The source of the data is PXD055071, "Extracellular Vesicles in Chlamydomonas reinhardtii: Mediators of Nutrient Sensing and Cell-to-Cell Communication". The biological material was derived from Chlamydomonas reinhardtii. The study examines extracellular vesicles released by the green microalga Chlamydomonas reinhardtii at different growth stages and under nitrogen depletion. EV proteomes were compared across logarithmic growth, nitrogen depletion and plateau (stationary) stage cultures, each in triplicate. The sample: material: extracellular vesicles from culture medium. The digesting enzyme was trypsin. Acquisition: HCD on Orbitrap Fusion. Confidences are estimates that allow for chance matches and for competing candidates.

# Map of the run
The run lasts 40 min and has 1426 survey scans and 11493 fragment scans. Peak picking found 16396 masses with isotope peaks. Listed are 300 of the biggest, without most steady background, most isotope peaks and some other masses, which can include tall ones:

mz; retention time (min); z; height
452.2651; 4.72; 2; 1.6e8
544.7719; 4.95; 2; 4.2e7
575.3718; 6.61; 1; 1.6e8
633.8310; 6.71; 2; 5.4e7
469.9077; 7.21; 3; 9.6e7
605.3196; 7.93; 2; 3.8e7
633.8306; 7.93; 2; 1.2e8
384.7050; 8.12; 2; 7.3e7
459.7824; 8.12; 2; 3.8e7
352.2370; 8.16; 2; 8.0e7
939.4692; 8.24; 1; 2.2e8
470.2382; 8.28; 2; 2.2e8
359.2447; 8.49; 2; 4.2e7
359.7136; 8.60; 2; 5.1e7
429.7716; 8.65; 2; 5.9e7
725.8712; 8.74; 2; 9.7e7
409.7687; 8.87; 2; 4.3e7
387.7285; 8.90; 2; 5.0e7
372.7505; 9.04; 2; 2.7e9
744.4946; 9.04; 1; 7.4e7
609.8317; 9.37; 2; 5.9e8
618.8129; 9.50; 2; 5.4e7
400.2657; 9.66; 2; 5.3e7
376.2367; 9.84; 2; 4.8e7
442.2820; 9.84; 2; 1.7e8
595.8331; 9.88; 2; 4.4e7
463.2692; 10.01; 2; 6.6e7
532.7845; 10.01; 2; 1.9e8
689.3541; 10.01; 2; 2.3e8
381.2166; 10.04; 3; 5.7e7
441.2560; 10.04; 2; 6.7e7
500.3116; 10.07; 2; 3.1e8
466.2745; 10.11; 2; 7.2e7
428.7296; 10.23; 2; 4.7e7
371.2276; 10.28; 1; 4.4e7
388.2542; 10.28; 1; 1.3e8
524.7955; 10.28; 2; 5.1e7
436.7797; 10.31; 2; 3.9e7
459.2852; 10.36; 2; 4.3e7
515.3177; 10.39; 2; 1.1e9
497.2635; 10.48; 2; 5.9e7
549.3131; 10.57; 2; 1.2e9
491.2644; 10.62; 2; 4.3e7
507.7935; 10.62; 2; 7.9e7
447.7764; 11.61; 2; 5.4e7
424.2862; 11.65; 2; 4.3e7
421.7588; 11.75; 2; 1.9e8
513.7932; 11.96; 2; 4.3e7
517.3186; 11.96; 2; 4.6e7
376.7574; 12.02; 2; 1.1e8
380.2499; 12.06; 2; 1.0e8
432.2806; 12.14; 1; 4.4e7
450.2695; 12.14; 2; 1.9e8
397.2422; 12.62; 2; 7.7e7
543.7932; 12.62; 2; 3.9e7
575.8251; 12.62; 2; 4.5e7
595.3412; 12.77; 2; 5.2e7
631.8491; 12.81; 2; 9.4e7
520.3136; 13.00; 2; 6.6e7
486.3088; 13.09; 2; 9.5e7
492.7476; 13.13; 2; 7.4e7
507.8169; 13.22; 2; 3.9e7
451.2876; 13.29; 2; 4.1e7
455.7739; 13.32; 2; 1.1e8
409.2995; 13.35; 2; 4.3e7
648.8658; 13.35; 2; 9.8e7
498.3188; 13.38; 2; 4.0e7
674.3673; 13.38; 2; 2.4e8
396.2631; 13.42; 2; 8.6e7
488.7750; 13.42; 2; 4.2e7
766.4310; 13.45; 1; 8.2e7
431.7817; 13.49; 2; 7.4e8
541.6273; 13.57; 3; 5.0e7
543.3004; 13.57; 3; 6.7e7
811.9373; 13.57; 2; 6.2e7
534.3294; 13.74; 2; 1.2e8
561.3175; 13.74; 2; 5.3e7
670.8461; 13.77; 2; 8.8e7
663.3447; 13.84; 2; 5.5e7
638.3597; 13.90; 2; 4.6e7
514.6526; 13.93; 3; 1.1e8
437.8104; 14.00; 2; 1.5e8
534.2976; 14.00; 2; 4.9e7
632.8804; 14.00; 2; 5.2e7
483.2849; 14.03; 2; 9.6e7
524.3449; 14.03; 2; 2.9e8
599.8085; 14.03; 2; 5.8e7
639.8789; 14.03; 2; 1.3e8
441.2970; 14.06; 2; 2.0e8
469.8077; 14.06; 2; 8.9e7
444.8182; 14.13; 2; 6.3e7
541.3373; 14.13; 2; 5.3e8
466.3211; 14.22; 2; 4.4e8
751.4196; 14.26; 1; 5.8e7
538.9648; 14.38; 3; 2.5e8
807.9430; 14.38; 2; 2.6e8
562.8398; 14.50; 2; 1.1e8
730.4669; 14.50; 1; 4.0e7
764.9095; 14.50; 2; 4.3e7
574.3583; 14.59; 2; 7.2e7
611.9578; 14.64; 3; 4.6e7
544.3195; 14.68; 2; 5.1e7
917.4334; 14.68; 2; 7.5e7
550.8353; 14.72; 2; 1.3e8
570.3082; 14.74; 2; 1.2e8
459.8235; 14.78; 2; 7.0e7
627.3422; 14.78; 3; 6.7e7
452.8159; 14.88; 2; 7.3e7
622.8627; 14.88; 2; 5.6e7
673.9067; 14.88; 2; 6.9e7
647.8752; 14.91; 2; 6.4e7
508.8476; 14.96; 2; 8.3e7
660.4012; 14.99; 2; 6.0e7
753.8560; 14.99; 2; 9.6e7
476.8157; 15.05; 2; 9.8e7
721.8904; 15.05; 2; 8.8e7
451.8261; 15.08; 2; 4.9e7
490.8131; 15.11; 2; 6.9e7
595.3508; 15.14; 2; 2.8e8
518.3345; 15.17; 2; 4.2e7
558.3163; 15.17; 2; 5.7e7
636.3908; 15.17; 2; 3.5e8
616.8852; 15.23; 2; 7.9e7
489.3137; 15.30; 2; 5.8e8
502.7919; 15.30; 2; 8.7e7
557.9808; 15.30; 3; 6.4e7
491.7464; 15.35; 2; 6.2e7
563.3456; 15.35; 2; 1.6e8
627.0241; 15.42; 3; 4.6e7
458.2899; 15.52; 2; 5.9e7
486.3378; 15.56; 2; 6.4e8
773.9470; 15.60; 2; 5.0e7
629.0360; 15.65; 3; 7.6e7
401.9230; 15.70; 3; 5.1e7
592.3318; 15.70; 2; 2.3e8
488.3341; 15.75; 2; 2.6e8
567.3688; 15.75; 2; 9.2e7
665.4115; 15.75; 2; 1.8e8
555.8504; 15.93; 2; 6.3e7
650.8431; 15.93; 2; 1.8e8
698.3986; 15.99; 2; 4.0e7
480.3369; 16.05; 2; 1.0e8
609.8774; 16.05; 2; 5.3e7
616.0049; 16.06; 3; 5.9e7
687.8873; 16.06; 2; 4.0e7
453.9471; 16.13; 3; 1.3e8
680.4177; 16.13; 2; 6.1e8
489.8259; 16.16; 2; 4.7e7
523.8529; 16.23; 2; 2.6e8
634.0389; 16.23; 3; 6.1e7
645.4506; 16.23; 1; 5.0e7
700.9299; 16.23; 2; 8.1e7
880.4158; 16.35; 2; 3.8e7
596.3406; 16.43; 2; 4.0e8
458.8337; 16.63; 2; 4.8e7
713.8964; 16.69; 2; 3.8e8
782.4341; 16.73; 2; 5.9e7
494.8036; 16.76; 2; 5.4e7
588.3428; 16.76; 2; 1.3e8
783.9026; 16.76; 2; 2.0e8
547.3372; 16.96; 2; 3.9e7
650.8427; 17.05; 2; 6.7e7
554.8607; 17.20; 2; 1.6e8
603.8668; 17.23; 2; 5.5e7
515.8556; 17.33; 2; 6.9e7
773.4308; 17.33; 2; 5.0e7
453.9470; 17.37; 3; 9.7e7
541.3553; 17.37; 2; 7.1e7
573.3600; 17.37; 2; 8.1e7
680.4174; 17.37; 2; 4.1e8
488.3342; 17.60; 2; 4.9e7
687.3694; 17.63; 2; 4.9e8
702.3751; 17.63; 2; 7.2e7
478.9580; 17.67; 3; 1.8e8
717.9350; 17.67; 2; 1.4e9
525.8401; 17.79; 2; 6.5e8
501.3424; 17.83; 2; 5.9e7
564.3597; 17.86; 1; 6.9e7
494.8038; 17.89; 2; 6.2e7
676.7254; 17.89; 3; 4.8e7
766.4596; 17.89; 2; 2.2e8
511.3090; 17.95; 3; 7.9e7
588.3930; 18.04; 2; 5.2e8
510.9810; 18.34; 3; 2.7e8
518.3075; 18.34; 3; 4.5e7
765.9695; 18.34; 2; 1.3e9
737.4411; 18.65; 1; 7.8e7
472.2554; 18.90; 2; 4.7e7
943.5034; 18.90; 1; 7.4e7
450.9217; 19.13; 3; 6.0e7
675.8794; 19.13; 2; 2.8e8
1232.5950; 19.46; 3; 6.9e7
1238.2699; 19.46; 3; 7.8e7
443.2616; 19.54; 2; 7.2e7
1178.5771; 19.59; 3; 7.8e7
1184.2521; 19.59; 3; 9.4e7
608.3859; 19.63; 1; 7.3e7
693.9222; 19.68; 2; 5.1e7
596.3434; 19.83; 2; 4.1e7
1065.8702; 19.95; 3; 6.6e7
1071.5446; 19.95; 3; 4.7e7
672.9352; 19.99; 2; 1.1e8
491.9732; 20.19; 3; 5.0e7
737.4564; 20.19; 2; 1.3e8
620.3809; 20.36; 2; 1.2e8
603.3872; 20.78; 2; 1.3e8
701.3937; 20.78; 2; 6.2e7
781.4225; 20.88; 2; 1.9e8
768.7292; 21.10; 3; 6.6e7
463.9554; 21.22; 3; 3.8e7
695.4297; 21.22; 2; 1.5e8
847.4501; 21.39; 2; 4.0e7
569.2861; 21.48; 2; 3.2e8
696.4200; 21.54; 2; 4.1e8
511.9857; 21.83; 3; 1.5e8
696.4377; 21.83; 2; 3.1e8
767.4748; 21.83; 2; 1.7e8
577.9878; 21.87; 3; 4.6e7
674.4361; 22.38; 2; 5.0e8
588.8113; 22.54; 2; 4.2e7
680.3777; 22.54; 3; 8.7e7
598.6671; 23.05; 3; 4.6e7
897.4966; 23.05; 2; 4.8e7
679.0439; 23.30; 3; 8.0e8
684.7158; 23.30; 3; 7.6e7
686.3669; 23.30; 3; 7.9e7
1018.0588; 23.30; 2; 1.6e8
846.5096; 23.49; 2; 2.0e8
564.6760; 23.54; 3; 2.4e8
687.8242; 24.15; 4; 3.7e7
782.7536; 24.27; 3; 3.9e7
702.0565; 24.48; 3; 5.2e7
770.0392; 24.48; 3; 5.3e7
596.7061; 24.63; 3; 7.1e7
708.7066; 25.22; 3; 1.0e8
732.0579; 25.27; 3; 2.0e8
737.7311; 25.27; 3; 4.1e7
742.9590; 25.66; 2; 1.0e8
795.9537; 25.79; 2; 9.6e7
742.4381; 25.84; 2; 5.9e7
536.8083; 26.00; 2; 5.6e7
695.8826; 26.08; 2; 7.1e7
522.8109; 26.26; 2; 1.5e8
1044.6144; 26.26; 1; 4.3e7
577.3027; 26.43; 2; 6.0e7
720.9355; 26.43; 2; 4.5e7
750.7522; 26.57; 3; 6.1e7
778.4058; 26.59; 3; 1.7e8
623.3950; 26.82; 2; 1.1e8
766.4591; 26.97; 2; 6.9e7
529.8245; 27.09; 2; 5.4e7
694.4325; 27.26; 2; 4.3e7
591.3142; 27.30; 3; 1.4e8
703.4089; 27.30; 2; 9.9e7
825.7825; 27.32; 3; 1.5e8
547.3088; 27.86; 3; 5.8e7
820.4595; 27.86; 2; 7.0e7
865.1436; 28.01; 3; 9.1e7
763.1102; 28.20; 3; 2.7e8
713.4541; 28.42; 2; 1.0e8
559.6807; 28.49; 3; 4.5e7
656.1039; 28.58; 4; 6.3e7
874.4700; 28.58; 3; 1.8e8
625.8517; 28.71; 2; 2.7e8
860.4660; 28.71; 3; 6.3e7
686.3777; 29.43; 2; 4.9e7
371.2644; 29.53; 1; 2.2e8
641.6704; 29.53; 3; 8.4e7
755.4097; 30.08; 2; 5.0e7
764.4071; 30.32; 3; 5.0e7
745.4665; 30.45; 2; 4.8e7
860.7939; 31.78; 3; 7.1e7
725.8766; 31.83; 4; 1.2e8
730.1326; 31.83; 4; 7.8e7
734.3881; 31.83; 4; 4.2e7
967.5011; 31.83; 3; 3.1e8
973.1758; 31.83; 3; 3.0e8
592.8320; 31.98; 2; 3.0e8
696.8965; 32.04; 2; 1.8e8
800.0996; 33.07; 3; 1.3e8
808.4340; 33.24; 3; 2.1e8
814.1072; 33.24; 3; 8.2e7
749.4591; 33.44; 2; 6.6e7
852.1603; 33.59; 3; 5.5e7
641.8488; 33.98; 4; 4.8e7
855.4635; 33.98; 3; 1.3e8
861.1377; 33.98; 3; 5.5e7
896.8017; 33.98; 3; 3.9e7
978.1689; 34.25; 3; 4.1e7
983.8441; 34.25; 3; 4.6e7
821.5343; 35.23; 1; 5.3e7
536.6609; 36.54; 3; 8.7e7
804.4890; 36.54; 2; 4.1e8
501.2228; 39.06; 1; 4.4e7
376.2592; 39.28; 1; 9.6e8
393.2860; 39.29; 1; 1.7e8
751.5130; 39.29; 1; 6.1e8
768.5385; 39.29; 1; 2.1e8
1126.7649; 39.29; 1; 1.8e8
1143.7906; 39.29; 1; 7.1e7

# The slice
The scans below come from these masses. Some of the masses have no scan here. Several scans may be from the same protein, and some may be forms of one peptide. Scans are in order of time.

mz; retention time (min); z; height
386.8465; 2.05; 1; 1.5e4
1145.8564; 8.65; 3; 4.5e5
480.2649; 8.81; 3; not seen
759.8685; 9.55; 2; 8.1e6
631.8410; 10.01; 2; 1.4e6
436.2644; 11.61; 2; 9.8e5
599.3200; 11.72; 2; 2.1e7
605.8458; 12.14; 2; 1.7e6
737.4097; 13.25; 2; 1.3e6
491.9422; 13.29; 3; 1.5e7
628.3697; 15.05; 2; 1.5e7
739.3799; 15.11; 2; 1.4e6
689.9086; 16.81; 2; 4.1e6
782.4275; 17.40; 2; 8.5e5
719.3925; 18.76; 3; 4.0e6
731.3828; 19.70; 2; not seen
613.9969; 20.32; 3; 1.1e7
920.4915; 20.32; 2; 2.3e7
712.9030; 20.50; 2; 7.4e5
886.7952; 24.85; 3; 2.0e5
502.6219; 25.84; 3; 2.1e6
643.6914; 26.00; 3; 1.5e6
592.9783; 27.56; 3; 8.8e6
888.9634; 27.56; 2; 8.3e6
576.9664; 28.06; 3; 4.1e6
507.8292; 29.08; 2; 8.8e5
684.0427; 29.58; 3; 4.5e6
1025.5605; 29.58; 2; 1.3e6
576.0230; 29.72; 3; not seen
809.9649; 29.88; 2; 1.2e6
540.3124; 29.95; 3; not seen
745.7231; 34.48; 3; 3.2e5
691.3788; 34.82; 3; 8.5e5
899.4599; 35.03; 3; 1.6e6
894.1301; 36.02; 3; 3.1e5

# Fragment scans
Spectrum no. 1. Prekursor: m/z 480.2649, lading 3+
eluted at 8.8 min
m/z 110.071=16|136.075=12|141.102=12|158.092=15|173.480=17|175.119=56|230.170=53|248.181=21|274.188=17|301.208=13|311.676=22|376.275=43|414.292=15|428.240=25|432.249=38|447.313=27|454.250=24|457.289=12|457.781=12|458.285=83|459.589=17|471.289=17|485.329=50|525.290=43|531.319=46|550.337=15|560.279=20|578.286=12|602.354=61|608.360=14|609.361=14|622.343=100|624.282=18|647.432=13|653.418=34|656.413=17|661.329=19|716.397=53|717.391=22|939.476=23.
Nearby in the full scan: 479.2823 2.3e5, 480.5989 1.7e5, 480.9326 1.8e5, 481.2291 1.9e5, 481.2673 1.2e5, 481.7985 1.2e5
Assignment: (tmt)-AMVANTPAAHAR - 99%
From: Granulins domain-containing protein (CHLRE_05g247851v5, A8I5R9)
Fragment ions: y1 at 175.119; y4 at 454.250; y5 at 525.290; y6 at 622.343; y6++ at 311.676; b1 at 301.208; b2 at 432.249; b3 at 531.319; b4 at 602.354; b5 at 716.397; y1-NH3 at 158.092; imm(H) at 110.071; tag ion at 230.170

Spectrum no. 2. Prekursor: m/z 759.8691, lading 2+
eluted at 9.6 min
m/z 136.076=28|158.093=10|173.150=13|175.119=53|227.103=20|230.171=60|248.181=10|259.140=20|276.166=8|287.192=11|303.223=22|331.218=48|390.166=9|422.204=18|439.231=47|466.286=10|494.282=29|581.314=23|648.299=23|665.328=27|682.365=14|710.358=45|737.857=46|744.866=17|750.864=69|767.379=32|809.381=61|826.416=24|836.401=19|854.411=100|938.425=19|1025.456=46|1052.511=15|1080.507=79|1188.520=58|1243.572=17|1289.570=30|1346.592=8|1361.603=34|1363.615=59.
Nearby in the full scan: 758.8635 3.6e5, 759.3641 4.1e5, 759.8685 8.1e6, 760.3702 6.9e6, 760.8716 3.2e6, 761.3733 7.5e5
Assignment: (tmt)-TYSEGSPEYTR - 99%
From: Granulins domain-containing protein (CHLRE_05g247851v5, A8I5R9)
Fragment ions: y1 at 175.119; y2 at 276.166; y3 at 439.231; y5 at 665.328; y7 at 809.381; y8 at 938.425; y9 at 1025.456; y10 at 1188.520; b1 at 331.218; b2 at 494.282; b3 at 581.314; b4 at 710.358; b5 at 767.379; b6 at 854.411; b8 at 1080.507; b9 at 1243.572; y1-NH3 at 158.093; y2-NH3 at 259.140; y3-NH3 at 422.204; y5-NH3 at 648.299; b6-H2O at 836.401; a1 at 303.223; a2 at 466.286; a4 at 682.365; a6 at 826.416; a8 at 1052.511; p-H2O++ at 750.864; internal PE at 227.103; internal PEY at 390.166; imm(Y) at 136.076; tag ion at 230.171

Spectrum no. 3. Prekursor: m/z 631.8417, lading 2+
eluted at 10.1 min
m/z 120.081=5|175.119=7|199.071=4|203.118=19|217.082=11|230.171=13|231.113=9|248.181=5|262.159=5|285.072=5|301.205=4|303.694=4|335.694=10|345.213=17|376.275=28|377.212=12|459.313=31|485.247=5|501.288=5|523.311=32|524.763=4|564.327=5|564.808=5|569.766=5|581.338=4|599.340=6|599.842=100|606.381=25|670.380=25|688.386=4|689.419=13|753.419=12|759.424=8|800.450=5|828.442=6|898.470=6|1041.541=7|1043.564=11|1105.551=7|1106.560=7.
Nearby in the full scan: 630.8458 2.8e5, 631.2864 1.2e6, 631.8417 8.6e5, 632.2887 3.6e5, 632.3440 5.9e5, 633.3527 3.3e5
Assignment: (tmt)-AAEVGGNM(ox)LR - 90%
From: Intraflagellar transport protein 122 homolog (IFT122, H9CTG6)
Fragment ions: y1 at 175.119; b1 at 301.205; b3 at 501.288; b7 at 828.442; y9-CH4SO at 898.470; a7 at 800.450; p-CH4SO++ at 599.842; tag ion at 230.171

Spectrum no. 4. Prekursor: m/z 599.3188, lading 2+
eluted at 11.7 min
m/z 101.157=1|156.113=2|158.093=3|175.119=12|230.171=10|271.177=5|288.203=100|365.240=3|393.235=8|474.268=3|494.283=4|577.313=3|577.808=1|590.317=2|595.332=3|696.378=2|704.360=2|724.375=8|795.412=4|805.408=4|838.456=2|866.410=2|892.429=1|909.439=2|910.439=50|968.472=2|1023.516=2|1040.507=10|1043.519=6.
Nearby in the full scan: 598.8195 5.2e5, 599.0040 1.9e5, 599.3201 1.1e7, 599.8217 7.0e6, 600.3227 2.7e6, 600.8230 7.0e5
Assignment: (tmt)-YTTEADLR - 99%
From: Uncharacterized protein (CHLRE_12g493950v5, A8JDP6)
Fragment ions: y1 at 175.119; y2 at 288.203; y4 at 474.268; y6 at 704.360; y7 at 805.408; b1 at 393.235; b2 at 494.283; b3 at 595.332; b4 at 724.375; b5 at 795.412; b6 at 910.439; b7 at 1023.516; y1-NH3 at 158.093; y2-NH3 at 271.177; b6-H2O at 892.429; a1 at 365.240; a4 at 696.378; p-H2O++ at 590.317; tag ion at 230.171

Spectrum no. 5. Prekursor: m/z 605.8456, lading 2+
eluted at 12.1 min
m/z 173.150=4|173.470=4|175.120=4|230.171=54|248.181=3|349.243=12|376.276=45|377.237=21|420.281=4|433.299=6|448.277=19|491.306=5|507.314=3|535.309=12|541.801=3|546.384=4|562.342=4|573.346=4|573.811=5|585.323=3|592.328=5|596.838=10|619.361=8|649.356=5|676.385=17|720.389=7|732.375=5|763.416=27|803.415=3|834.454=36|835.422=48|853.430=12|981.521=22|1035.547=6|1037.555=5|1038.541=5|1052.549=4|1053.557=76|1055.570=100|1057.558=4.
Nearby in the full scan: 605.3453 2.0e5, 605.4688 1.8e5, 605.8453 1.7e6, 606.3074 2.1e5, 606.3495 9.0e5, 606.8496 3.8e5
Assignment: (tmt)-FASGGADK(tmt) - 99%
From: Intraflagellar transport protein 122 homolog (IFT122, H9CTG6)
Fragment ions: y1 at 376.276; y2 at 491.306; y3 at 562.342; y4 at 619.361; y5 at 676.385; y6 at 763.416; y7 at 834.454; b1 at 377.237; b2 at 448.277; b3 at 535.309; b4 at 592.328; b5 at 649.356; b6 at 720.389; b7 at 835.422; a1 at 349.243; a2 at 420.281; a3 at 507.314; p-H2O++ at 596.838; tag ion at 230.171

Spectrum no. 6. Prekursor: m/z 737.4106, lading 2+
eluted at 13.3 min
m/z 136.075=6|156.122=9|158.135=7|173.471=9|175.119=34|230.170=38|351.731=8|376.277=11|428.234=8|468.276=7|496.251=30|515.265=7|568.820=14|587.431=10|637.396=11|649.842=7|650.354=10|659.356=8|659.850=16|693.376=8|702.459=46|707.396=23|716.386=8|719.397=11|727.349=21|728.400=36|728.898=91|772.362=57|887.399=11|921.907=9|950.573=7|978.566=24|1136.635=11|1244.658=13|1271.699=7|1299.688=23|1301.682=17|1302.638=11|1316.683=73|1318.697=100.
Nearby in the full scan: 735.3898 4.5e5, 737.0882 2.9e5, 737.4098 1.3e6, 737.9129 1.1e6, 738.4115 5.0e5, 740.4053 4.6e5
Assignment: (tmt)-K(tmt)DFESAYR - 95%
From: Intraflagellar transport protein 122 homolog (IFT122, H9CTG6)
Fragment ions: y1 at 175.119; y4 at 496.251; y6 at 772.362; y7 at 887.399; b1 at 587.431; b2 at 702.459; b4 at 978.566; b6 at 1136.635; b6++ at 568.820; b7 at 1299.688; b7++ at 650.354; a4 at 950.573; a7 at 1271.699; p-H2O++ at 728.400; p-NH3++ at 728.898; imm(Y) at 136.075; tag ion at 230.170

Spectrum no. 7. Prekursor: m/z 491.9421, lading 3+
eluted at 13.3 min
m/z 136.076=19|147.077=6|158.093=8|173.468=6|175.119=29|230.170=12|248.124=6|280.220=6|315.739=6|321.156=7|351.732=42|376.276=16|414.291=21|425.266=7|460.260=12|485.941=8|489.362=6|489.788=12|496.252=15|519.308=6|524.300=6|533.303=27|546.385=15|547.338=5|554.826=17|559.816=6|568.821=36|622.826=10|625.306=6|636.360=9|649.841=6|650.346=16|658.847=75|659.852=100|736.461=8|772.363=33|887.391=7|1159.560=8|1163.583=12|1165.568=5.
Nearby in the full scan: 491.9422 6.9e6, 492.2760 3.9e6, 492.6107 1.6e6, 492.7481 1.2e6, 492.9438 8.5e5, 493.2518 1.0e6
Same neutral mass as scan 6, in a different charge state and at about the same time. Recurring here: scan 6's b6++, y1, y4, y6 and y7.
Assignment: (tmt)-K(tmt)DFESAYR - 99%
From: Intraflagellar transport protein 122 homolog (IFT122, H9CTG6)
Fragment ions: y1 at 175.119; y4 at 496.252; y6 at 772.363; y7 at 887.391; b2++ at 351.732; b3++ at 425.266; b4++ at 489.788; b5++ at 533.303; b6++ at 568.821; y1-NH3 at 158.093; y2-NH3 at 321.156; b5-H2O++ at 524.300; b6-H2O++ at 559.816; p-H2O+++ at 485.941; imm(Y) at 136.076; tag ion at 230.170

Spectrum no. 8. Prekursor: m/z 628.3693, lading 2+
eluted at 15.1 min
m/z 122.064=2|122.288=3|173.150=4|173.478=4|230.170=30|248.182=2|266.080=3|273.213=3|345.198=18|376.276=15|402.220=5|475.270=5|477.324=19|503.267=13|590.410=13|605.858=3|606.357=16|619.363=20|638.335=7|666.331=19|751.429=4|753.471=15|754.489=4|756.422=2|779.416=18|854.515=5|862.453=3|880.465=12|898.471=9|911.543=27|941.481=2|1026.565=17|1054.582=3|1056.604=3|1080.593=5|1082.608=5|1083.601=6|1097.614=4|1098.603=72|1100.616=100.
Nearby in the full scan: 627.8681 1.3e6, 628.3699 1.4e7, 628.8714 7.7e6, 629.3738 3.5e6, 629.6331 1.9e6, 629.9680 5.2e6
Assignment: (tmt)-DGTYLTK(tmt) - 95%
From: Intraflagellar transport protein 122 homolog (IFT122, H9CTG6)
Fragment ions: y1 at 376.276; y2 at 477.324; y3 at 590.410; y4 at 753.471; y5 at 854.515; y6 at 911.543; b1 at 345.198; b2 at 402.220; b3 at 503.267; b4 at 666.331; b5 at 779.416; b6 at 880.465; b6-H2O at 862.453; a3 at 475.270; a4 at 638.335; p-H2O++ at 619.363; tag ion at 230.170

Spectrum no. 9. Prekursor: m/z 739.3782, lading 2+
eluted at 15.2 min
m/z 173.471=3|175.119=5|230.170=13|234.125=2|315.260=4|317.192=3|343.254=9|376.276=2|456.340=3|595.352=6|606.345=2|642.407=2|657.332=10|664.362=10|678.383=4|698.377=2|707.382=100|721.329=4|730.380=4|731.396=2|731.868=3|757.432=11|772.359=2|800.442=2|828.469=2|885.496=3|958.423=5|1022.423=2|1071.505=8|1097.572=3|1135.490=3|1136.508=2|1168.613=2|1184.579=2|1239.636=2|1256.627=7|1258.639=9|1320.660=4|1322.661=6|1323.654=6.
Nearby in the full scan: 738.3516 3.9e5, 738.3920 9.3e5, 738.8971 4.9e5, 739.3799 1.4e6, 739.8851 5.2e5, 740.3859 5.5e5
Assignment: (tmt)-LLGEDAGM(ox)EAAR - 99%
From: Intraflagellar transport protein 122 homolog (IFT122, H9CTG6)
Fragment ions: y1 at 175.119; y3 at 317.192; y7 at 721.329; y10 at 1022.423; b1 at 343.254; b2 at 456.340; b4 at 642.407; b5 at 757.432; b6 at 828.469; b7 at 885.496; y7-CH4SO at 657.332; y8-CH4SO at 772.359; y10-CH4SO at 958.423; y11-CH4SO at 1071.505; b9-CH4SO at 1097.572; b10-CH4SO at 1168.613; b11-CH4SO at 1239.636; a1 at 315.260; p-CH4SO++ at 707.382; p-H2O++ at 730.380; tag ion at 230.170

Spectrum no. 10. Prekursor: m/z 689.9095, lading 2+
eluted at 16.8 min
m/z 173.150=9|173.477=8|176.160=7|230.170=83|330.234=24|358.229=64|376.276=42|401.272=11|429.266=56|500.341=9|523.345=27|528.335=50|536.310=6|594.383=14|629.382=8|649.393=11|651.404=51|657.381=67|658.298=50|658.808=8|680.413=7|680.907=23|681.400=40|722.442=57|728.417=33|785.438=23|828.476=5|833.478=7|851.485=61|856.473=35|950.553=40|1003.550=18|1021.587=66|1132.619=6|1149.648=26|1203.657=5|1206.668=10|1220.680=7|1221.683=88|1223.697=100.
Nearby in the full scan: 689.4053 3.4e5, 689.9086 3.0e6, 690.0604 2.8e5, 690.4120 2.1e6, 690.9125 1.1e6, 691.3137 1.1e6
Assignment: (tmt)-QAVEAGAFK(tmt) - 99%
From: Intraflagellar transport protein 122 homolog (IFT122, H9CTG6)
Fragment ions: y1 at 376.276; y2 at 523.345; y3 at 594.383; y4 at 651.404; y5 at 722.442; y6 at 851.485; y7 at 950.553; y8 at 1021.587; b1 at 358.229; b2 at 429.266; b3 at 528.335; b4 at 657.381; b5 at 728.417; b6 at 785.438; b7 at 856.473; b8 at 1003.550; y6-H2O at 833.478; a1 at 330.234; a2 at 401.272; a3 at 500.341; a4 at 629.382; a7 at 828.476; p-H2O++ at 680.907; p-NH3++ at 681.400; tag ion at 230.170

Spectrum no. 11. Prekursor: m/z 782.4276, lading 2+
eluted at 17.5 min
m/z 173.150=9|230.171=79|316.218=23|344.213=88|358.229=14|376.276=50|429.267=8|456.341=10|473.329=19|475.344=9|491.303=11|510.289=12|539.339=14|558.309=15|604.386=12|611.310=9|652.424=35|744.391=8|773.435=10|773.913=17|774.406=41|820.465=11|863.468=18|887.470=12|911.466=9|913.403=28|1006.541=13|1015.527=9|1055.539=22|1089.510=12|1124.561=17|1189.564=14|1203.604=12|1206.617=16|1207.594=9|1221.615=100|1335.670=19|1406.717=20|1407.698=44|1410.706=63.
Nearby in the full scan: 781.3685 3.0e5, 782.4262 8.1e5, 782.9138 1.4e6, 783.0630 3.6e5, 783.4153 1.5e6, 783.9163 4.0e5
Assignment: (tmt)-QAEWSEEVK(tmt) - 99%
From: Intraflagellar transport protein 122 homolog (IFT122, H9CTG6)
Fragment ions: y1 at 376.276; y2 at 475.344; y3 at 604.386; y5 at 820.465; y6 at 1006.541; y8 at 1206.617; b1 at 358.229; b2 at 429.267; b3 at 558.309; b4 at 744.391; b7 at 1089.510; p-NH3++ at 773.913; tag ion at 230.171

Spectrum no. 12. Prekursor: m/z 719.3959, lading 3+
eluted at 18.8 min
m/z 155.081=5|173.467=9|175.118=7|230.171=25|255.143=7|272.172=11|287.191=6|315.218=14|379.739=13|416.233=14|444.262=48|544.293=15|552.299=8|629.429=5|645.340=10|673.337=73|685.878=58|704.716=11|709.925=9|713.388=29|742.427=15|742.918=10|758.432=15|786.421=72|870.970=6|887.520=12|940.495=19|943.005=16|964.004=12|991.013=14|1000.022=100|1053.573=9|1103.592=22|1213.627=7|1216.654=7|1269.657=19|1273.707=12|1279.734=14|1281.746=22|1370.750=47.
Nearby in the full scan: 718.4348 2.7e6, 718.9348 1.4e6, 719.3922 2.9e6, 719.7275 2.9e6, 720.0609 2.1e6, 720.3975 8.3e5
Assignment: (tmt)-GEQELPGLTDEEK(tmt)PR - 99%
From: 40S ribosomal protein S6 (CHLRE_09g400650v5, A8J1G8)
Fragment ions: y1 at 175.118; y2 at 272.172; y3 at 629.429; y3++ at 315.218; y4++ at 379.739; y5 at 887.520; y5++ at 444.262; y7 at 1103.592; y7++ at 552.299; y9 at 1273.707; y10 at 1370.750; y10++ at 685.878; y11++ at 742.427; y13++ at 870.970; b1 at 287.191; b2 at 416.233; b3 at 544.293; b4 at 673.337; b5 at 786.421; b7 at 940.495; b8 at 1053.573; b10 at 1269.657; b13++ at 943.005; y2-NH3 at 255.143; a4 at 645.340; p-H2O+++ at 713.388; internal PG at 155.081; tag ion at 230.171

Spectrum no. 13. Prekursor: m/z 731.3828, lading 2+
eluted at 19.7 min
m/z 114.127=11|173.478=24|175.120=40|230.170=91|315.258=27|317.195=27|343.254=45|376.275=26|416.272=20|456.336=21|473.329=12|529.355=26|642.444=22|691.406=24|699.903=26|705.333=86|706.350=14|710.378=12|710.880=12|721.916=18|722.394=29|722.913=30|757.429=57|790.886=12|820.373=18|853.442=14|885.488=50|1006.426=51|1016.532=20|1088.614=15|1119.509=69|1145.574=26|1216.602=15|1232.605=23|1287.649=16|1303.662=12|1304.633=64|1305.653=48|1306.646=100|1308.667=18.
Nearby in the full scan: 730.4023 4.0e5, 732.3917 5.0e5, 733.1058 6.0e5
Against scan 9, the neutral mass is about 15.99 Da lighter. Recurring here: that scan's b1, b2, b5, b7, y1 and y3. Moved by the same mass: scan 9's y7 to 705.333, y10 to 1006.426.
Assignment: (tmt)-LLGEDAGMEAAR - 99%
From: Intraflagellar transport protein 122 homolog (IFT122, H9CTG6)
Fragment ions: y1 at 175.120; y3 at 317.195; y7 at 705.333; y8 at 820.373; y10 at 1006.426; y11 at 1119.509; b1 at 343.254; b2 at 456.336; b5 at 757.429; b7 at 885.488; b8 at 1016.532; b9 at 1145.574; b10 at 1216.602; b11 at 1287.649; a1 at 315.258; tag ion at 230.170

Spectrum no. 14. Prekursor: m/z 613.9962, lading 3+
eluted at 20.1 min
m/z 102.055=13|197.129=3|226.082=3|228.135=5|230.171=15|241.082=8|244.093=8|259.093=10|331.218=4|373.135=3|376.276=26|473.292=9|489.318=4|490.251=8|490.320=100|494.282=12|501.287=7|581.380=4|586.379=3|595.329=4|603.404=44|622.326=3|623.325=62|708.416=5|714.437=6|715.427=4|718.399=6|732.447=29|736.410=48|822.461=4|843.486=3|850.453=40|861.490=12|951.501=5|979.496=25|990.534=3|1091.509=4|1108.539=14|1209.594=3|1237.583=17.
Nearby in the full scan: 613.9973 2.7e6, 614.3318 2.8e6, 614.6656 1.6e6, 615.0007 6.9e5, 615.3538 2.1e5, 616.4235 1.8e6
Assignment: (tmt)-TYELNEEEINK(tmt) - 99%
From: Uncharacterized protein (CHLRE_12g493950v5, A8JDP6)
Fragment ions: y1 at 376.276; y2 at 490.320; y3 at 603.404; y4 at 732.447; y5 at 861.490; y6 at 990.534; b1 at 331.218; b2 at 494.282; b3 at 623.325; b4 at 736.410; b5 at 850.453; b6 at 979.496; b7 at 1108.539; b8 at 1237.583; y2-NH3 at 473.292; y3-NH3 at 586.379; y4-H2O at 714.437; y4-NH3 at 715.427; y5-H2O at 843.486; b4-H2O at 718.399; b7-NH3 at 1091.509; a3 at 595.329; a4 at 708.416; a5 at 822.461; a6 at 951.501; a8 at 1209.594; internal NE-H2O at 226.082; internal LN at 228.135; internal EE-H2O at 241.082; internal NE at 244.093; internal EE at 259.093; internal NEE at 373.135; imm(E) at 102.055; tag ion at 230.171

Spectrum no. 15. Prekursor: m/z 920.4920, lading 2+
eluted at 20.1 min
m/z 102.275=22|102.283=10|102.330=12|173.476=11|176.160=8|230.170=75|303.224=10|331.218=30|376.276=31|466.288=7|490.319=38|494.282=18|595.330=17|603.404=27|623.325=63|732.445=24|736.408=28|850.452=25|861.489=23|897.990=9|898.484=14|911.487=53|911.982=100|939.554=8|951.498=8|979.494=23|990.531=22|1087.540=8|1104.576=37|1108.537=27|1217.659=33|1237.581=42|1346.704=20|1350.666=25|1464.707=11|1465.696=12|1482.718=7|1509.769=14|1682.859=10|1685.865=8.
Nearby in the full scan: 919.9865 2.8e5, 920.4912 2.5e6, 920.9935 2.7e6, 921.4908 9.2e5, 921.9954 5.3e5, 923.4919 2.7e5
The same neutral mass as scan 14, in a different charge state and at about the same time. Shared peaks include scan 14's b7, b8, y1, y2, y3, y4, y5 and y6.
Assignment: (tmt)-TYELNEEEINK(tmt) - 99%
From: Uncharacterized protein (CHLRE_12g493950v5, A8JDP6)
Fragment ions: y1 at 376.276; y2 at 490.319; y3 at 603.404; y4 at 732.445; y5 at 861.489; y6 at 990.531; y7 at 1104.576; y8 at 1217.659; y9 at 1346.704; y10 at 1509.769; b1 at 331.218; b2 at 494.282; b3 at 623.325; b4 at 736.408; b5 at 850.452; b6 at 979.494; b7 at 1108.537; b8 at 1237.581; b9 at 1350.666; b10 at 1464.707; y7-NH3 at 1087.540; a1 at 303.224; a2 at 466.288; a3 at 595.330; a6 at 951.498; p-H2O++ at 911.487; p-NH3++ at 911.982; tag ion at 230.170

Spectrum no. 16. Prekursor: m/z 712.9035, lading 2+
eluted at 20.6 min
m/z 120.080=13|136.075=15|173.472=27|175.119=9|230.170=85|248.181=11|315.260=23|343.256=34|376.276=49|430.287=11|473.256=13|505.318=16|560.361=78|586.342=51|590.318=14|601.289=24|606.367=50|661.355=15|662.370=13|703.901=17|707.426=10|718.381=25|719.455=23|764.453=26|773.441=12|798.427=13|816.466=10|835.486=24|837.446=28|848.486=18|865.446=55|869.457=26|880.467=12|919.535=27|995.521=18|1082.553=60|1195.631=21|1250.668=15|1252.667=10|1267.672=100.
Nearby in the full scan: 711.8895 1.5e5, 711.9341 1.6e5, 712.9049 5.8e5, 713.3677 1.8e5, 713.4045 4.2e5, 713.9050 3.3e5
Assignment: (tmt)-ISC(cam)AGFPSK(tmt) - 99%
From: Myosin heavy chain (CHLRE_16g658650v5, A0A2K3CTD1)
Fragment ions: y1 at 376.276; y3 at 560.361; y4 at 707.426; y5 at 764.453; y6 at 835.486; y7 at 995.521; y8 at 1082.553; b1 at 343.256; b2 at 430.287; b3 at 590.318; b4 at 661.355; b5 at 718.381; b6 at 865.446; a1 at 315.260; a6 at 837.446; p-H2O++ at 703.901; imm(F) at 120.080; tag ion at 230.170

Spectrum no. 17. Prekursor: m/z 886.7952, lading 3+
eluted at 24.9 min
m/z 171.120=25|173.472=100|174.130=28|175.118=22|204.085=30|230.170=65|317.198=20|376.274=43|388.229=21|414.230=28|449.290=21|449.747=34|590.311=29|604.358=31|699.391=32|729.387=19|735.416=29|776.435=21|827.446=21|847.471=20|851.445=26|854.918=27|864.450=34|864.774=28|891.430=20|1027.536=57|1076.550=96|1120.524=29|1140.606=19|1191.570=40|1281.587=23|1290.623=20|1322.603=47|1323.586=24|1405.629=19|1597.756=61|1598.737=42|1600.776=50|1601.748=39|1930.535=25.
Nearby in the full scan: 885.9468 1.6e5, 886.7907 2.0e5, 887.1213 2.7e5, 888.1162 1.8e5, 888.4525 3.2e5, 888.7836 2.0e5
Assignment: (tmt)-LGGGGQQAEILDVDPDEPHIAAAR - 90%
From: Amine oxidase domain-containing protein (CHLRE_13g587500v5, A0A2K3D0T7)
Fragment ions: y1 at 175.118; y3 at 317.198; y4 at 388.229; y7 at 735.416; y8 at 864.450; y10 at 1076.550; y11 at 1191.570; y12 at 1290.623; b6 at 699.391; b7 at 827.446; b9 at 1027.536; b10 at 1140.606; tag ion at 230.170

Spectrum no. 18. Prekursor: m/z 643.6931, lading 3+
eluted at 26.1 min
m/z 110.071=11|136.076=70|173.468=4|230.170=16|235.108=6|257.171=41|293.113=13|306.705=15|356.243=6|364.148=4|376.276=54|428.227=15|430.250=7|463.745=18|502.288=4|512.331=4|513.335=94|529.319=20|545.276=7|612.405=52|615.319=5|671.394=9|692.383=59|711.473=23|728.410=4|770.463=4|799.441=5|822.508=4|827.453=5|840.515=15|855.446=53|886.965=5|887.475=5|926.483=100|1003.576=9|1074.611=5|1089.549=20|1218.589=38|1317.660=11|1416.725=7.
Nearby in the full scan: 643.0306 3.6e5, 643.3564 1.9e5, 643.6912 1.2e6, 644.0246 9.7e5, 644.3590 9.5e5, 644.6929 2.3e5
Assignment: (tmt)-AEVYYAYEVVHK(tmt) - 90%
From: Intraflagellar transport protein 122 homolog (IFT122, H9CTG6)
Fragment ions: y1 at 376.276; y2 at 513.335; y2++ at 257.171; y3 at 612.405; y3++ at 306.705; y4 at 711.473; y4++ at 356.243; y5 at 840.515; y6 at 1003.576; y6++ at 502.288; y7 at 1074.611; b2 at 430.250; b3 at 529.319; b4 at 692.383; b5 at 855.446; b6 at 926.483; b7 at 1089.549; b8 at 1218.589; b9 at 1317.660; b10 at 1416.725; y5-H2O at 822.508; a5 at 827.453; internal YA at 235.108; internal YE at 293.113; internal AYE at 364.148; imm(H) at 110.071; imm(Y) at 136.076; tag ion at 230.170

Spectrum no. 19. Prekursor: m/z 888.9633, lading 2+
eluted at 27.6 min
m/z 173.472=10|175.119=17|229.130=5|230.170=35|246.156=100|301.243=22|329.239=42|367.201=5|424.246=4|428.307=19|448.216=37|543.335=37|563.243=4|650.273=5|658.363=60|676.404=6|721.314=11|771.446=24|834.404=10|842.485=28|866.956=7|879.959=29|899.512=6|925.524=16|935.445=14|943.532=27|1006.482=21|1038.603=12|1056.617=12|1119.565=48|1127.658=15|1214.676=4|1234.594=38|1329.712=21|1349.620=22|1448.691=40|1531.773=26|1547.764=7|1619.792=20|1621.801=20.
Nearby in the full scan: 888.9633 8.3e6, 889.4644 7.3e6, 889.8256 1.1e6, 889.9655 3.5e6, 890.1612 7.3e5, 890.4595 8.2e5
Assignment: (tmt)-VVDDLATIASDSDAR - 99%
From: Pherophorin domain-containing protein (CHLRE_05g238687v5, A0A2K3DT09)
Fragment ions: y1 at 175.119; y2 at 246.156; y4 at 448.216; y5 at 563.243; y6 at 650.273; y7 at 721.314; y8 at 834.404; y9 at 935.445; y10 at 1006.482; y11 at 1119.565; y12 at 1234.594; y13 at 1349.620; y14 at 1448.691; b1 at 329.239; b2 at 428.307; b3 at 543.335; b4 at 658.363; b5 at 771.446; b6 at 842.485; b7 at 943.532; b8 at 1056.617; b9 at 1127.658; b10 at 1214.676; b11 at 1329.712; b13 at 1531.773; y2-NH3 at 229.130; b7-H2O at 925.524; b8-H2O at 1038.603; a1 at 301.243; p-H2O++ at 879.959; tag ion at 230.170

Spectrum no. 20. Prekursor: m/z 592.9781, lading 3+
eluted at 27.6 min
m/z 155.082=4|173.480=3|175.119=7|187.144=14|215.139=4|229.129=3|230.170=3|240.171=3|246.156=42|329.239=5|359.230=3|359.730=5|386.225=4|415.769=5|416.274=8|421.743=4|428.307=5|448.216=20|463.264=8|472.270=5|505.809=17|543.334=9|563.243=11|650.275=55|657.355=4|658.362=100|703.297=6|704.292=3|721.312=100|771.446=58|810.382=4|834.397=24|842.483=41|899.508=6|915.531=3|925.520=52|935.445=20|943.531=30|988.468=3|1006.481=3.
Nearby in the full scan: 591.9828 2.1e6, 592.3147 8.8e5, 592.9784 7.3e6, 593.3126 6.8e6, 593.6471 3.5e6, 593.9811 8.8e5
The same neutral mass as scan 19, at another charge and at about the same time. Shared peaks include scan 19's y2, y4, y5, y6, y7, y8, y9 and y10.
Assignment: (tmt)-VVDDLATIASDSDAR - 99%
From: Pherophorin domain-containing protein (CHLRE_05g238687v5, A0A2K3DT09)
Fragment ions: y1 at 175.119; y2 at 246.156; y4 at 448.216; y5 at 563.243; y6 at 650.275; y7 at 721.312; y8 at 834.397; y9 at 935.445; y10 at 1006.481; b1 at 329.239; b2 at 428.307; b3 at 543.334; b4 at 658.362; b5 at 771.446; b6 at 842.483; b7 at 943.531; y2-NH3 at 229.129; y7-H2O at 703.297; y7-NH3 at 704.292; y10-H2O at 988.468; b7-H2O at 925.520; a7 at 915.531; internal TI-CO at 187.144; internal TI at 215.139; tag ion at 230.170

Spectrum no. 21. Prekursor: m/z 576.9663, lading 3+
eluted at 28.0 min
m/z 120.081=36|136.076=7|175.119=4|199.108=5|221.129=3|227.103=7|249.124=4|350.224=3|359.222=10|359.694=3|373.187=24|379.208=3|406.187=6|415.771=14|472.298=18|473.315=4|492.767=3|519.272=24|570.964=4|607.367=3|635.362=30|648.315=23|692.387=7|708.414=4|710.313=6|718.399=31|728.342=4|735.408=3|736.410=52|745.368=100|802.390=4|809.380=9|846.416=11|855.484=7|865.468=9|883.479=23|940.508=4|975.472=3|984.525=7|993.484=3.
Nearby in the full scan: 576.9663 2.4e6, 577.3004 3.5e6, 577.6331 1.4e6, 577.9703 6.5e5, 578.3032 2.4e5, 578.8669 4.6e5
Assignment: (tmt)-ELYTFTPELC(cam)AR - 99%
From: Pherophorin domain-containing protein (CHLRE_05g238687v5, A0A2K3DT09)
Fragment ions: y1 at 175.119; y3 at 406.187; y4 at 519.272; y5 at 648.315; y6 at 745.368; y6++ at 373.187; y7 at 846.416; y8 at 993.484; b2 at 472.298; b3 at 635.362; b4 at 736.410; b5 at 883.479; b6 at 984.525; y6-NH3 at 728.342; y8-H2O at 975.472; b4-H2O at 718.399; b5-H2O at 865.468; a3 at 607.367; a4 at 708.414; a5 at 855.484; p-H2O+++ at 570.964; internal TP at 199.108; internal TF-CO at 221.129; internal PE at 227.103; internal TF at 249.124; imm(F) at 120.081; imm(Y) at 136.076

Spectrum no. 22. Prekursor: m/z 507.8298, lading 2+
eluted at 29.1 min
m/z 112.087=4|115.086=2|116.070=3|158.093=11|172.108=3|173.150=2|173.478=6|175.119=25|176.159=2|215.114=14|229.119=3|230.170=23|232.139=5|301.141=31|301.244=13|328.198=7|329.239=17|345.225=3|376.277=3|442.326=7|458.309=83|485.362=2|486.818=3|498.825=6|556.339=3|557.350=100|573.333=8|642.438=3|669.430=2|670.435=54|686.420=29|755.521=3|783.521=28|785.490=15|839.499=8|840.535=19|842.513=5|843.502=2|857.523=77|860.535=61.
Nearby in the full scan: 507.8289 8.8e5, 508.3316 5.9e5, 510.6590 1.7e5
Assignment: (tmt)-VLDLLGR - 90%; else (tmt)-VIDLIGR - 10%
The sequence fits with Ile and with Leu.
From: Signal recognition particle subunit SRP68 (CHLRE_06g267100v5, A0A2K3DN40)
Fragment ions for the first candidate: y1 at 175.119; y2 at 232.139; y3 at 345.225; y4 at 458.309; y5 at 573.333; y6 at 686.420; b1 at 329.239; b2 at 442.326; b3 at 557.350; b4 at 670.435; b5 at 783.521; b6 at 840.535; y1-NH3 at 158.093; y2-NH3 at 215.114; y3-NH3 at 328.198; a1 at 301.244; a4 at 642.438; a5 at 755.521; p-H2O++ at 498.825; internal LD at 229.119; imm(R-NH3) at 112.087; tag ion at 230.170

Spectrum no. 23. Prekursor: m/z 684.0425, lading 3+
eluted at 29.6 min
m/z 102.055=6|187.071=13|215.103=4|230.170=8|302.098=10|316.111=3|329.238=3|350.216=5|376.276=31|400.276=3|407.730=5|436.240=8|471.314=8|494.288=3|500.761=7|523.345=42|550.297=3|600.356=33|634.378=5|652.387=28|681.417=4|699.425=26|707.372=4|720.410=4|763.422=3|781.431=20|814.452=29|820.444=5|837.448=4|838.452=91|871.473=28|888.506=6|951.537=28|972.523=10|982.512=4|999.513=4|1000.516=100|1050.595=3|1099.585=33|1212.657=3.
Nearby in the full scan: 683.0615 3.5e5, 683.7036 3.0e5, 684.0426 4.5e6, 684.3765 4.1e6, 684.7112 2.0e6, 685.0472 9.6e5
Assignment: (tmt)-VAAEVDGEVLGEEFK(tmt) - 99%
From: 40S ribosomal protein S6 (CHLRE_09g400650v5, A8J1G8)
Fragment ions: y1 at 376.276; y2 at 523.345; y3 at 652.387; y4 at 781.431; y5 at 838.452; y6 at 951.537; y7 at 1050.595; b1 at 329.238; b2 at 400.276; b3 at 471.314; b4 at 600.356; b5 at 699.425; b6 at 814.452; b7 at 871.473; b8 at 1000.516; b9 at 1099.585; y3-H2O at 634.378; y4-H2O at 763.422; y5-H2O at 820.444; b5-H2O at 681.417; b8-H2O at 982.512; a8 at 972.523; internal GE at 187.071; internal VD at 215.103; internal DGE at 302.098; imm(E) at 102.055; tag ion at 230.170

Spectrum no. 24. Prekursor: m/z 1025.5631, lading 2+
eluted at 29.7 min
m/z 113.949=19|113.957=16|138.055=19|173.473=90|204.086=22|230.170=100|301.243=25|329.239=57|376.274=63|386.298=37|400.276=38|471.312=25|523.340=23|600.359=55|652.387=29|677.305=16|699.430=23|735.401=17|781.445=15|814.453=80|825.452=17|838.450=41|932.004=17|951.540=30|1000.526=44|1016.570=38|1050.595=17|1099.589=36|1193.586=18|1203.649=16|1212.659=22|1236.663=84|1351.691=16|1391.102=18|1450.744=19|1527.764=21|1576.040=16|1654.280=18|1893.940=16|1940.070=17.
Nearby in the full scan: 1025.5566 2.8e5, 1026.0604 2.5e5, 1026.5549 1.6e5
Same neutral mass as scan 23, at another charge and at about the same time. The peaks in common include that scan's b8, b9, y1, y2, y3, y5, y6 and y7.
Assignment: (tmt)-VAAEVDGEVLGEEFK(tmt) - 99%
From: 40S ribosomal protein S6 (CHLRE_09g400650v5, A8J1G8)
Fragment ions: y1 at 376.274; y2 at 523.340; y3 at 652.387; y5 at 838.450; y6 at 951.540; y7 at 1050.595; y9 at 1236.663; y10 at 1351.691; y11 at 1450.744; b1 at 329.239; b2 at 400.276; b3 at 471.312; b4 at 600.359; b5 at 699.430; b6 at 814.453; b8 at 1000.526; b9 at 1099.589; b10 at 1212.659; b13 at 1527.764; a1 at 301.243; p-H2O++ at 1016.570; tag ion at 230.170

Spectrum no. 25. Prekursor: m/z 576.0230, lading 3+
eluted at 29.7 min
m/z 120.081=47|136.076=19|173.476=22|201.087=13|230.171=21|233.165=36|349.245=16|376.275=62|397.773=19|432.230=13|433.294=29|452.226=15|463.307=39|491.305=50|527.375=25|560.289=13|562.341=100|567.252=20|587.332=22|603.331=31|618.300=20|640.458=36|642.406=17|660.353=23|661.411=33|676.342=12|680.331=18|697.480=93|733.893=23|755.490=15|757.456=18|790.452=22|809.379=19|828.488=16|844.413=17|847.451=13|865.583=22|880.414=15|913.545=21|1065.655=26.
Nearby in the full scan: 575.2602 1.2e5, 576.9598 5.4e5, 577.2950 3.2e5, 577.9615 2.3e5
Assignment: (tmt)-AILIGPAAEVADK(tmt) - 99%
From: GST N-terminal domain-containing protein (CHLRE_10g456750v5, A8I0K9)
Fragment ions: y1 at 376.275; y2 at 491.305; y3 at 562.341; y4 at 661.411; y5 at 790.452; b3 at 527.375; b4 at 640.458; b5 at 697.480; b7 at 865.583; b9 at 1065.655; internal AE at 201.087; tag ion at 230.171

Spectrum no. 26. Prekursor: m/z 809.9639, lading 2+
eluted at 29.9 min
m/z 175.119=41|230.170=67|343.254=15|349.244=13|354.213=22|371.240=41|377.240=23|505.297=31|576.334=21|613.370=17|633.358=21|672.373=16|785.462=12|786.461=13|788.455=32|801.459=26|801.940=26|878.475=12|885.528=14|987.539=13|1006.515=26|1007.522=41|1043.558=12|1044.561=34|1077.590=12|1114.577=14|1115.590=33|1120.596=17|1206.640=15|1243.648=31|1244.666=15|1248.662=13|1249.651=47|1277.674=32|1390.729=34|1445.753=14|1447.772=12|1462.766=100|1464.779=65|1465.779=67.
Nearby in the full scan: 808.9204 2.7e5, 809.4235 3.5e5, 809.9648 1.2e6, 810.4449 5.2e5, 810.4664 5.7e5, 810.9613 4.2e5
Assignment: (tmt)-LAEELVSTATTVR - 90%
From: Uncharacterized protein (CHLRE_01g001100v5, A0A2K3E4N7)
Fragment ions: y1 at 175.119; b1 at 343.254; b4 at 672.373; b5 at 785.462; p-NH3++ at 801.459; tag ion at 230.170; b5 iso1 at 786.461

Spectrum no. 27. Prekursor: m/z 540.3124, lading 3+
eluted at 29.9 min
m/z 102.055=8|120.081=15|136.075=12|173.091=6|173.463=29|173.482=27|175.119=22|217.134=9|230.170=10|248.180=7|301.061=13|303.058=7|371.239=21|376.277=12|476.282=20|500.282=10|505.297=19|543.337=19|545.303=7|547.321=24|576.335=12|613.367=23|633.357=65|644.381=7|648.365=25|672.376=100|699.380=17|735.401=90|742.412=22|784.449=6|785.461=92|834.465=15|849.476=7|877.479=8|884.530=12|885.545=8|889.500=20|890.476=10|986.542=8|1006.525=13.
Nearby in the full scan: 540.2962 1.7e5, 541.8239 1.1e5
Same neutral mass as scan 26, in a different charge state and at about the same time. Recurring here: that scan's b4, b5 and y1.
Assignment: (tmt)-LAEELVSTATTVR - 99%
From: Uncharacterized protein (CHLRE_01g001100v5, A0A2K3E4N7)
Fragment ions: y1 at 175.119; y4 at 476.282; y5 at 547.321; y6 at 648.365; y7 at 735.401; y8 at 834.465; b3 at 543.337; b4 at 672.376; b5 at 785.461; b6 at 884.530; a4 at 644.381; internal TA at 173.091; imm(E) at 102.055; tag ion at 230.170

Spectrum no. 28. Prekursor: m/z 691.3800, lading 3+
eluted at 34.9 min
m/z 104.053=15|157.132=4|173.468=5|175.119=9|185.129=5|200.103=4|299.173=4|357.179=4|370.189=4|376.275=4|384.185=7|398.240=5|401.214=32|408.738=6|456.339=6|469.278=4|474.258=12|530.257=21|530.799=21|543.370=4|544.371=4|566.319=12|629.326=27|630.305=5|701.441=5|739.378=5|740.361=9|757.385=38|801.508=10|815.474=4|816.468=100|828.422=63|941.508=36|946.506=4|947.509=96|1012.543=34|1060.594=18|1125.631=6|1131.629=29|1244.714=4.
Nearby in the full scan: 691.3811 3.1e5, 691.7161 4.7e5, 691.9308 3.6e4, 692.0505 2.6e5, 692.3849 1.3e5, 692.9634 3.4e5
Assignment: (tmt)-LLSSADMLALAQVEPER - 99%
From: Granulins domain-containing protein (CHLRE_05g247851v5, A8I5R9)
Fragment ions: y1 at 175.119; y3 at 401.214; y4 at 530.257; y5 at 629.326; y6 at 757.385; y7 at 828.422; y8 at 941.508; y9 at 1012.543; y10 at 1125.631; b2 at 456.339; b3 at 543.370; b5 at 701.441; b6 at 816.468; b7 at 947.509; b8 at 1060.594; b9 at 1131.629; b10 at 1244.714; y3-NH3 at 384.185; y6-H2O at 739.378; y6-NH3 at 740.361; y6-H2O++ at 370.189; internal LA-CO at 157.132; internal LA at 185.129; internal AQ at 200.103; internal AQV at 299.173; internal QVE at 357.179; imm(M) at 104.053

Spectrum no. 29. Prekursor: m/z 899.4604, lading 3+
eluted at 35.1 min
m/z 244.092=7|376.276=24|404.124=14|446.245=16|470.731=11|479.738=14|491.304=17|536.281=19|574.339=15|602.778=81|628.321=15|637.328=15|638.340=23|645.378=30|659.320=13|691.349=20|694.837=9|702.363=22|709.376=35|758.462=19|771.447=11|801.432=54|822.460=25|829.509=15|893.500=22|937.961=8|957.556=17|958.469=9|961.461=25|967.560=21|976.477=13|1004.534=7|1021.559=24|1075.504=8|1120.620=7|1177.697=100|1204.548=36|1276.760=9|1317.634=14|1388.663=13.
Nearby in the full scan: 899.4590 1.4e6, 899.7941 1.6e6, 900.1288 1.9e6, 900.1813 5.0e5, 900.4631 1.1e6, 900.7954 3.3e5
Assignment: (tmt)-TN(deam)QQVC(cam)NELASTVQALAM(ox)DK(tmt) - 95%
From: Pherophorin domain-containing protein (CHLRE_05g238687v5, A0A2K3DT09)
Fragment ions: y1 at 376.276; y2 at 491.304; y3 at 638.340; y4 at 709.376; y5 at 822.460; y6 at 893.500; y7 at 1021.559; y8 at 1120.620; b2 at 446.245; b4 at 702.363; b5 at 801.432; b6 at 961.461; b7 at 1075.504; b8 at 1204.548; b9 at 1317.634; b10 at 1388.663; y3-CH4SO at 574.339; y4-CH4SO at 645.378; y5-CH4SO at 758.462; y7-CH4SO at 957.556; y7-NH3 at 1004.534; internal N(deam)Q at 244.092; internal C(cam)NE at 404.124

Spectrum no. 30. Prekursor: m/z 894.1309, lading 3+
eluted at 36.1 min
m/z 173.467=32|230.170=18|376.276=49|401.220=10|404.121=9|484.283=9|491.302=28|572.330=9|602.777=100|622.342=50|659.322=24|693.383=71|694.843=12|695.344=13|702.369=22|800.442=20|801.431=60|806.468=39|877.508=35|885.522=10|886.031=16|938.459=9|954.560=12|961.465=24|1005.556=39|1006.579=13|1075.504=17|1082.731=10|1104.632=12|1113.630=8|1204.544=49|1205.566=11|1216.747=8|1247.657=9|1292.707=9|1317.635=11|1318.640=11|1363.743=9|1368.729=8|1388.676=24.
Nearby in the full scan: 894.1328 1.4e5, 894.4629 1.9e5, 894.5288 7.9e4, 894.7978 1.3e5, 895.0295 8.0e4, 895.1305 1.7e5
Relative to scan 29, the neutral mass is about 15.99 Da lighter. Recurring here: scan 29's b5, b6, b7, b8, b9, b10, y1 and y2. Moved by the same mass: scan 29's y3 to 622.342, y4 to 693.383, y5 to 806.468, y6 to 877.508, y7 to 1005.556.
Assignment: (tmt)-TN(deam)QQVC(cam)NELASTVQALAMDK(tmt) - 80%; else (tmt)-TNQ(deam)QVC(cam)NELASTVQALAMDK(tmt) - 10%; else (tmt)-TNQQ(deam)VC(cam)NELASTVQALAMDK(tmt) - 10%
These differ only in where the modification sits.
From: Pherophorin domain-containing protein (CHLRE_05g238687v5, A0A2K3DT09)
Fragment ions for the first candidate: y1 at 376.276; y2 at 491.302; y3 at 622.342; y4 at 693.383; y5 at 806.468; y6 at 877.508; y7 at 1005.556; y8 at 1104.632; y10 at 1292.707; y11 at 1363.743; b4 at 702.369; b5 at 801.431; b6 at 961.465; b7 at 1075.504; b8 at 1204.544; b9 at 1317.635; b10 at 1388.676; internal C(cam)NE at 404.121; tag ion at 230.170; b9 iso1 at 1318.640

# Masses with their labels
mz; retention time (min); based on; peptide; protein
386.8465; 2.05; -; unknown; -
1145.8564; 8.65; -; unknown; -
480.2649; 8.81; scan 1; (tmt)-AMVANTPAAHAR; Granulins domain-containing protein (A8I5R9)
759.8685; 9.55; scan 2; (tmt)-TYSEGSPEYTR; Granulins domain-containing protein (A8I5R9)
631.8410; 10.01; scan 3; (tmt)-AAEVGGNM(ox)LR; IFT122
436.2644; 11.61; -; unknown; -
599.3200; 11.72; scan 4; (tmt)-YTTEADLR; Uncharacterized protein (A8JDP6)
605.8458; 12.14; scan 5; (tmt)-FASGGADK(tmt); IFT122
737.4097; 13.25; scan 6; (tmt)-K(tmt)DFESAYR; IFT122
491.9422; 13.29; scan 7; (tmt)-K(tmt)DFESAYR; IFT122
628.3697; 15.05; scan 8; (tmt)-DGTYLTK(tmt); IFT122
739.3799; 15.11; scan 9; (tmt)-LLGEDAGM(ox)EAAR; IFT122
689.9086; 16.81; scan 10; (tmt)-QAVEAGAFK(tmt); IFT122
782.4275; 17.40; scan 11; (tmt)-QAEWSEEVK(tmt); IFT122
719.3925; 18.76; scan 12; (tmt)-GEQELPGLTDEEK(tmt)PR; 40S ribosomal protein S6 (A8J1G8)
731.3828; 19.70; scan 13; (tmt)-LLGEDAGMEAAR; IFT122
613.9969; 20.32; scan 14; (tmt)-TYELNEEEINK(tmt); Uncharacterized protein (A8JDP6)
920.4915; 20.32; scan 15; (tmt)-TYELNEEEINK(tmt); Uncharacterized protein (A8JDP6)
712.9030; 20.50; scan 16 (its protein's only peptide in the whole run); (tmt)-ISC(cam)AGFPSK(tmt); Myosin heavy chain (A0A2K3CTD1) (rests on one peptide)
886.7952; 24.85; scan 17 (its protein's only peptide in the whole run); (tmt)-LGGGGQQAEILDVDPDEPHIAAAR; Amine oxidase domain-containing protein (A0A2K3D0T7) (rests on one peptide)
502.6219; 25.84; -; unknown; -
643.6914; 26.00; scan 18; (tmt)-AEVYYAYEVVHK(tmt); IFT122
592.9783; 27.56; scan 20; (tmt)-VVDDLATIASDSDAR; Pherophorin domain-containing protein (A0A2K3DT09)
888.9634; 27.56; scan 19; (tmt)-VVDDLATIASDSDAR; Pherophorin domain-containing protein (A0A2K3DT09)
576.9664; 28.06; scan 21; (tmt)-ELYTFTPELC(cam)AR; Pherophorin domain-containing protein (A0A2K3DT09)
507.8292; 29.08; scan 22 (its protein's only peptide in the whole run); (tmt)-VLDLLGR; Signal recognition particle subunit SRP68 (A0A2K3DN40) (rests on one peptide)
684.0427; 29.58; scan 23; (tmt)-VAAEVDGEVLGEEFK(tmt); 40S ribosomal protein S6 (A8J1G8)
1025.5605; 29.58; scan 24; (tmt)-VAAEVDGEVLGEEFK(tmt); 40S ribosomal protein S6 (A8J1G8)
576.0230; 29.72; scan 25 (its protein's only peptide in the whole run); (tmt)-AILIGPAAEVADK(tmt); GST N-terminal domain-containing protein (A8I0K9) (rests on one peptide)
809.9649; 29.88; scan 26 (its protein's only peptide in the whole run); (tmt)-LAEELVSTATTVR; Uncharacterized protein (A0A2K3E4N7) (rests on one peptide)
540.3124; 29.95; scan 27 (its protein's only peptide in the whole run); (tmt)-LAEELVSTATTVR; Uncharacterized protein (A0A2K3E4N7) (rests on one peptide)
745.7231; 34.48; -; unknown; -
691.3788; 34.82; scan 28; (tmt)-LLSSADMLALAQVEPER; Granulins domain-containing protein (A8I5R9)
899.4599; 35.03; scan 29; (tmt)-TN(deam)QQVC(cam)NELASTVQALAM(ox)DK(tmt); Pherophorin domain-containing protein (A0A2K3DT09)
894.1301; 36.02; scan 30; (tmt)-TN(deam)QQVC(cam)NELASTVQALAMDK(tmt) (site uncertain); Pherophorin domain-containing protein (A0A2K3DT09)

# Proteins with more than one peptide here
- Scans 1, 2 and 28: 3 peptides of Granulins domain-containing protein (CHLRE_05g247851v5, A8I5R9). These scans cover residues 22-38, 50-60 and 438-449 of its 498 residues.
- Scans 3, 5, 6, 7, 8, 9, 10, 11, 13 and 18: 8 peptides of Intraflagellar transport protein 122 homolog (IFT122, H9CTG6). These scans cover residues 74-81, 251-257, 569-576, 700-708, 900-911, 958-966, 1063-1074 and 1085-1094 of its 1239 residues.
- Scans 4, 14 and 15: 2 peptides of Uncharacterized protein (CHLRE_12g493950v5, A8JDP6). These scans cover residues 85-95 and 103-110 of its 164 residues.
- Scans 12, 23 and 24: 2 peptides of 40S ribosomal protein S6 (CHLRE_09g400650v5, A8J1G8). These scans cover residues 32-46 and 119-133 of its 248 residues.
- Scans 19, 20, 21, 29 and 30: 3 peptides of Pherophorin domain-containing protein (CHLRE_05g238687v5, A0A2K3DT09). These scans cover residues 257-268, 273-287 and 472-491 of its 768 residues.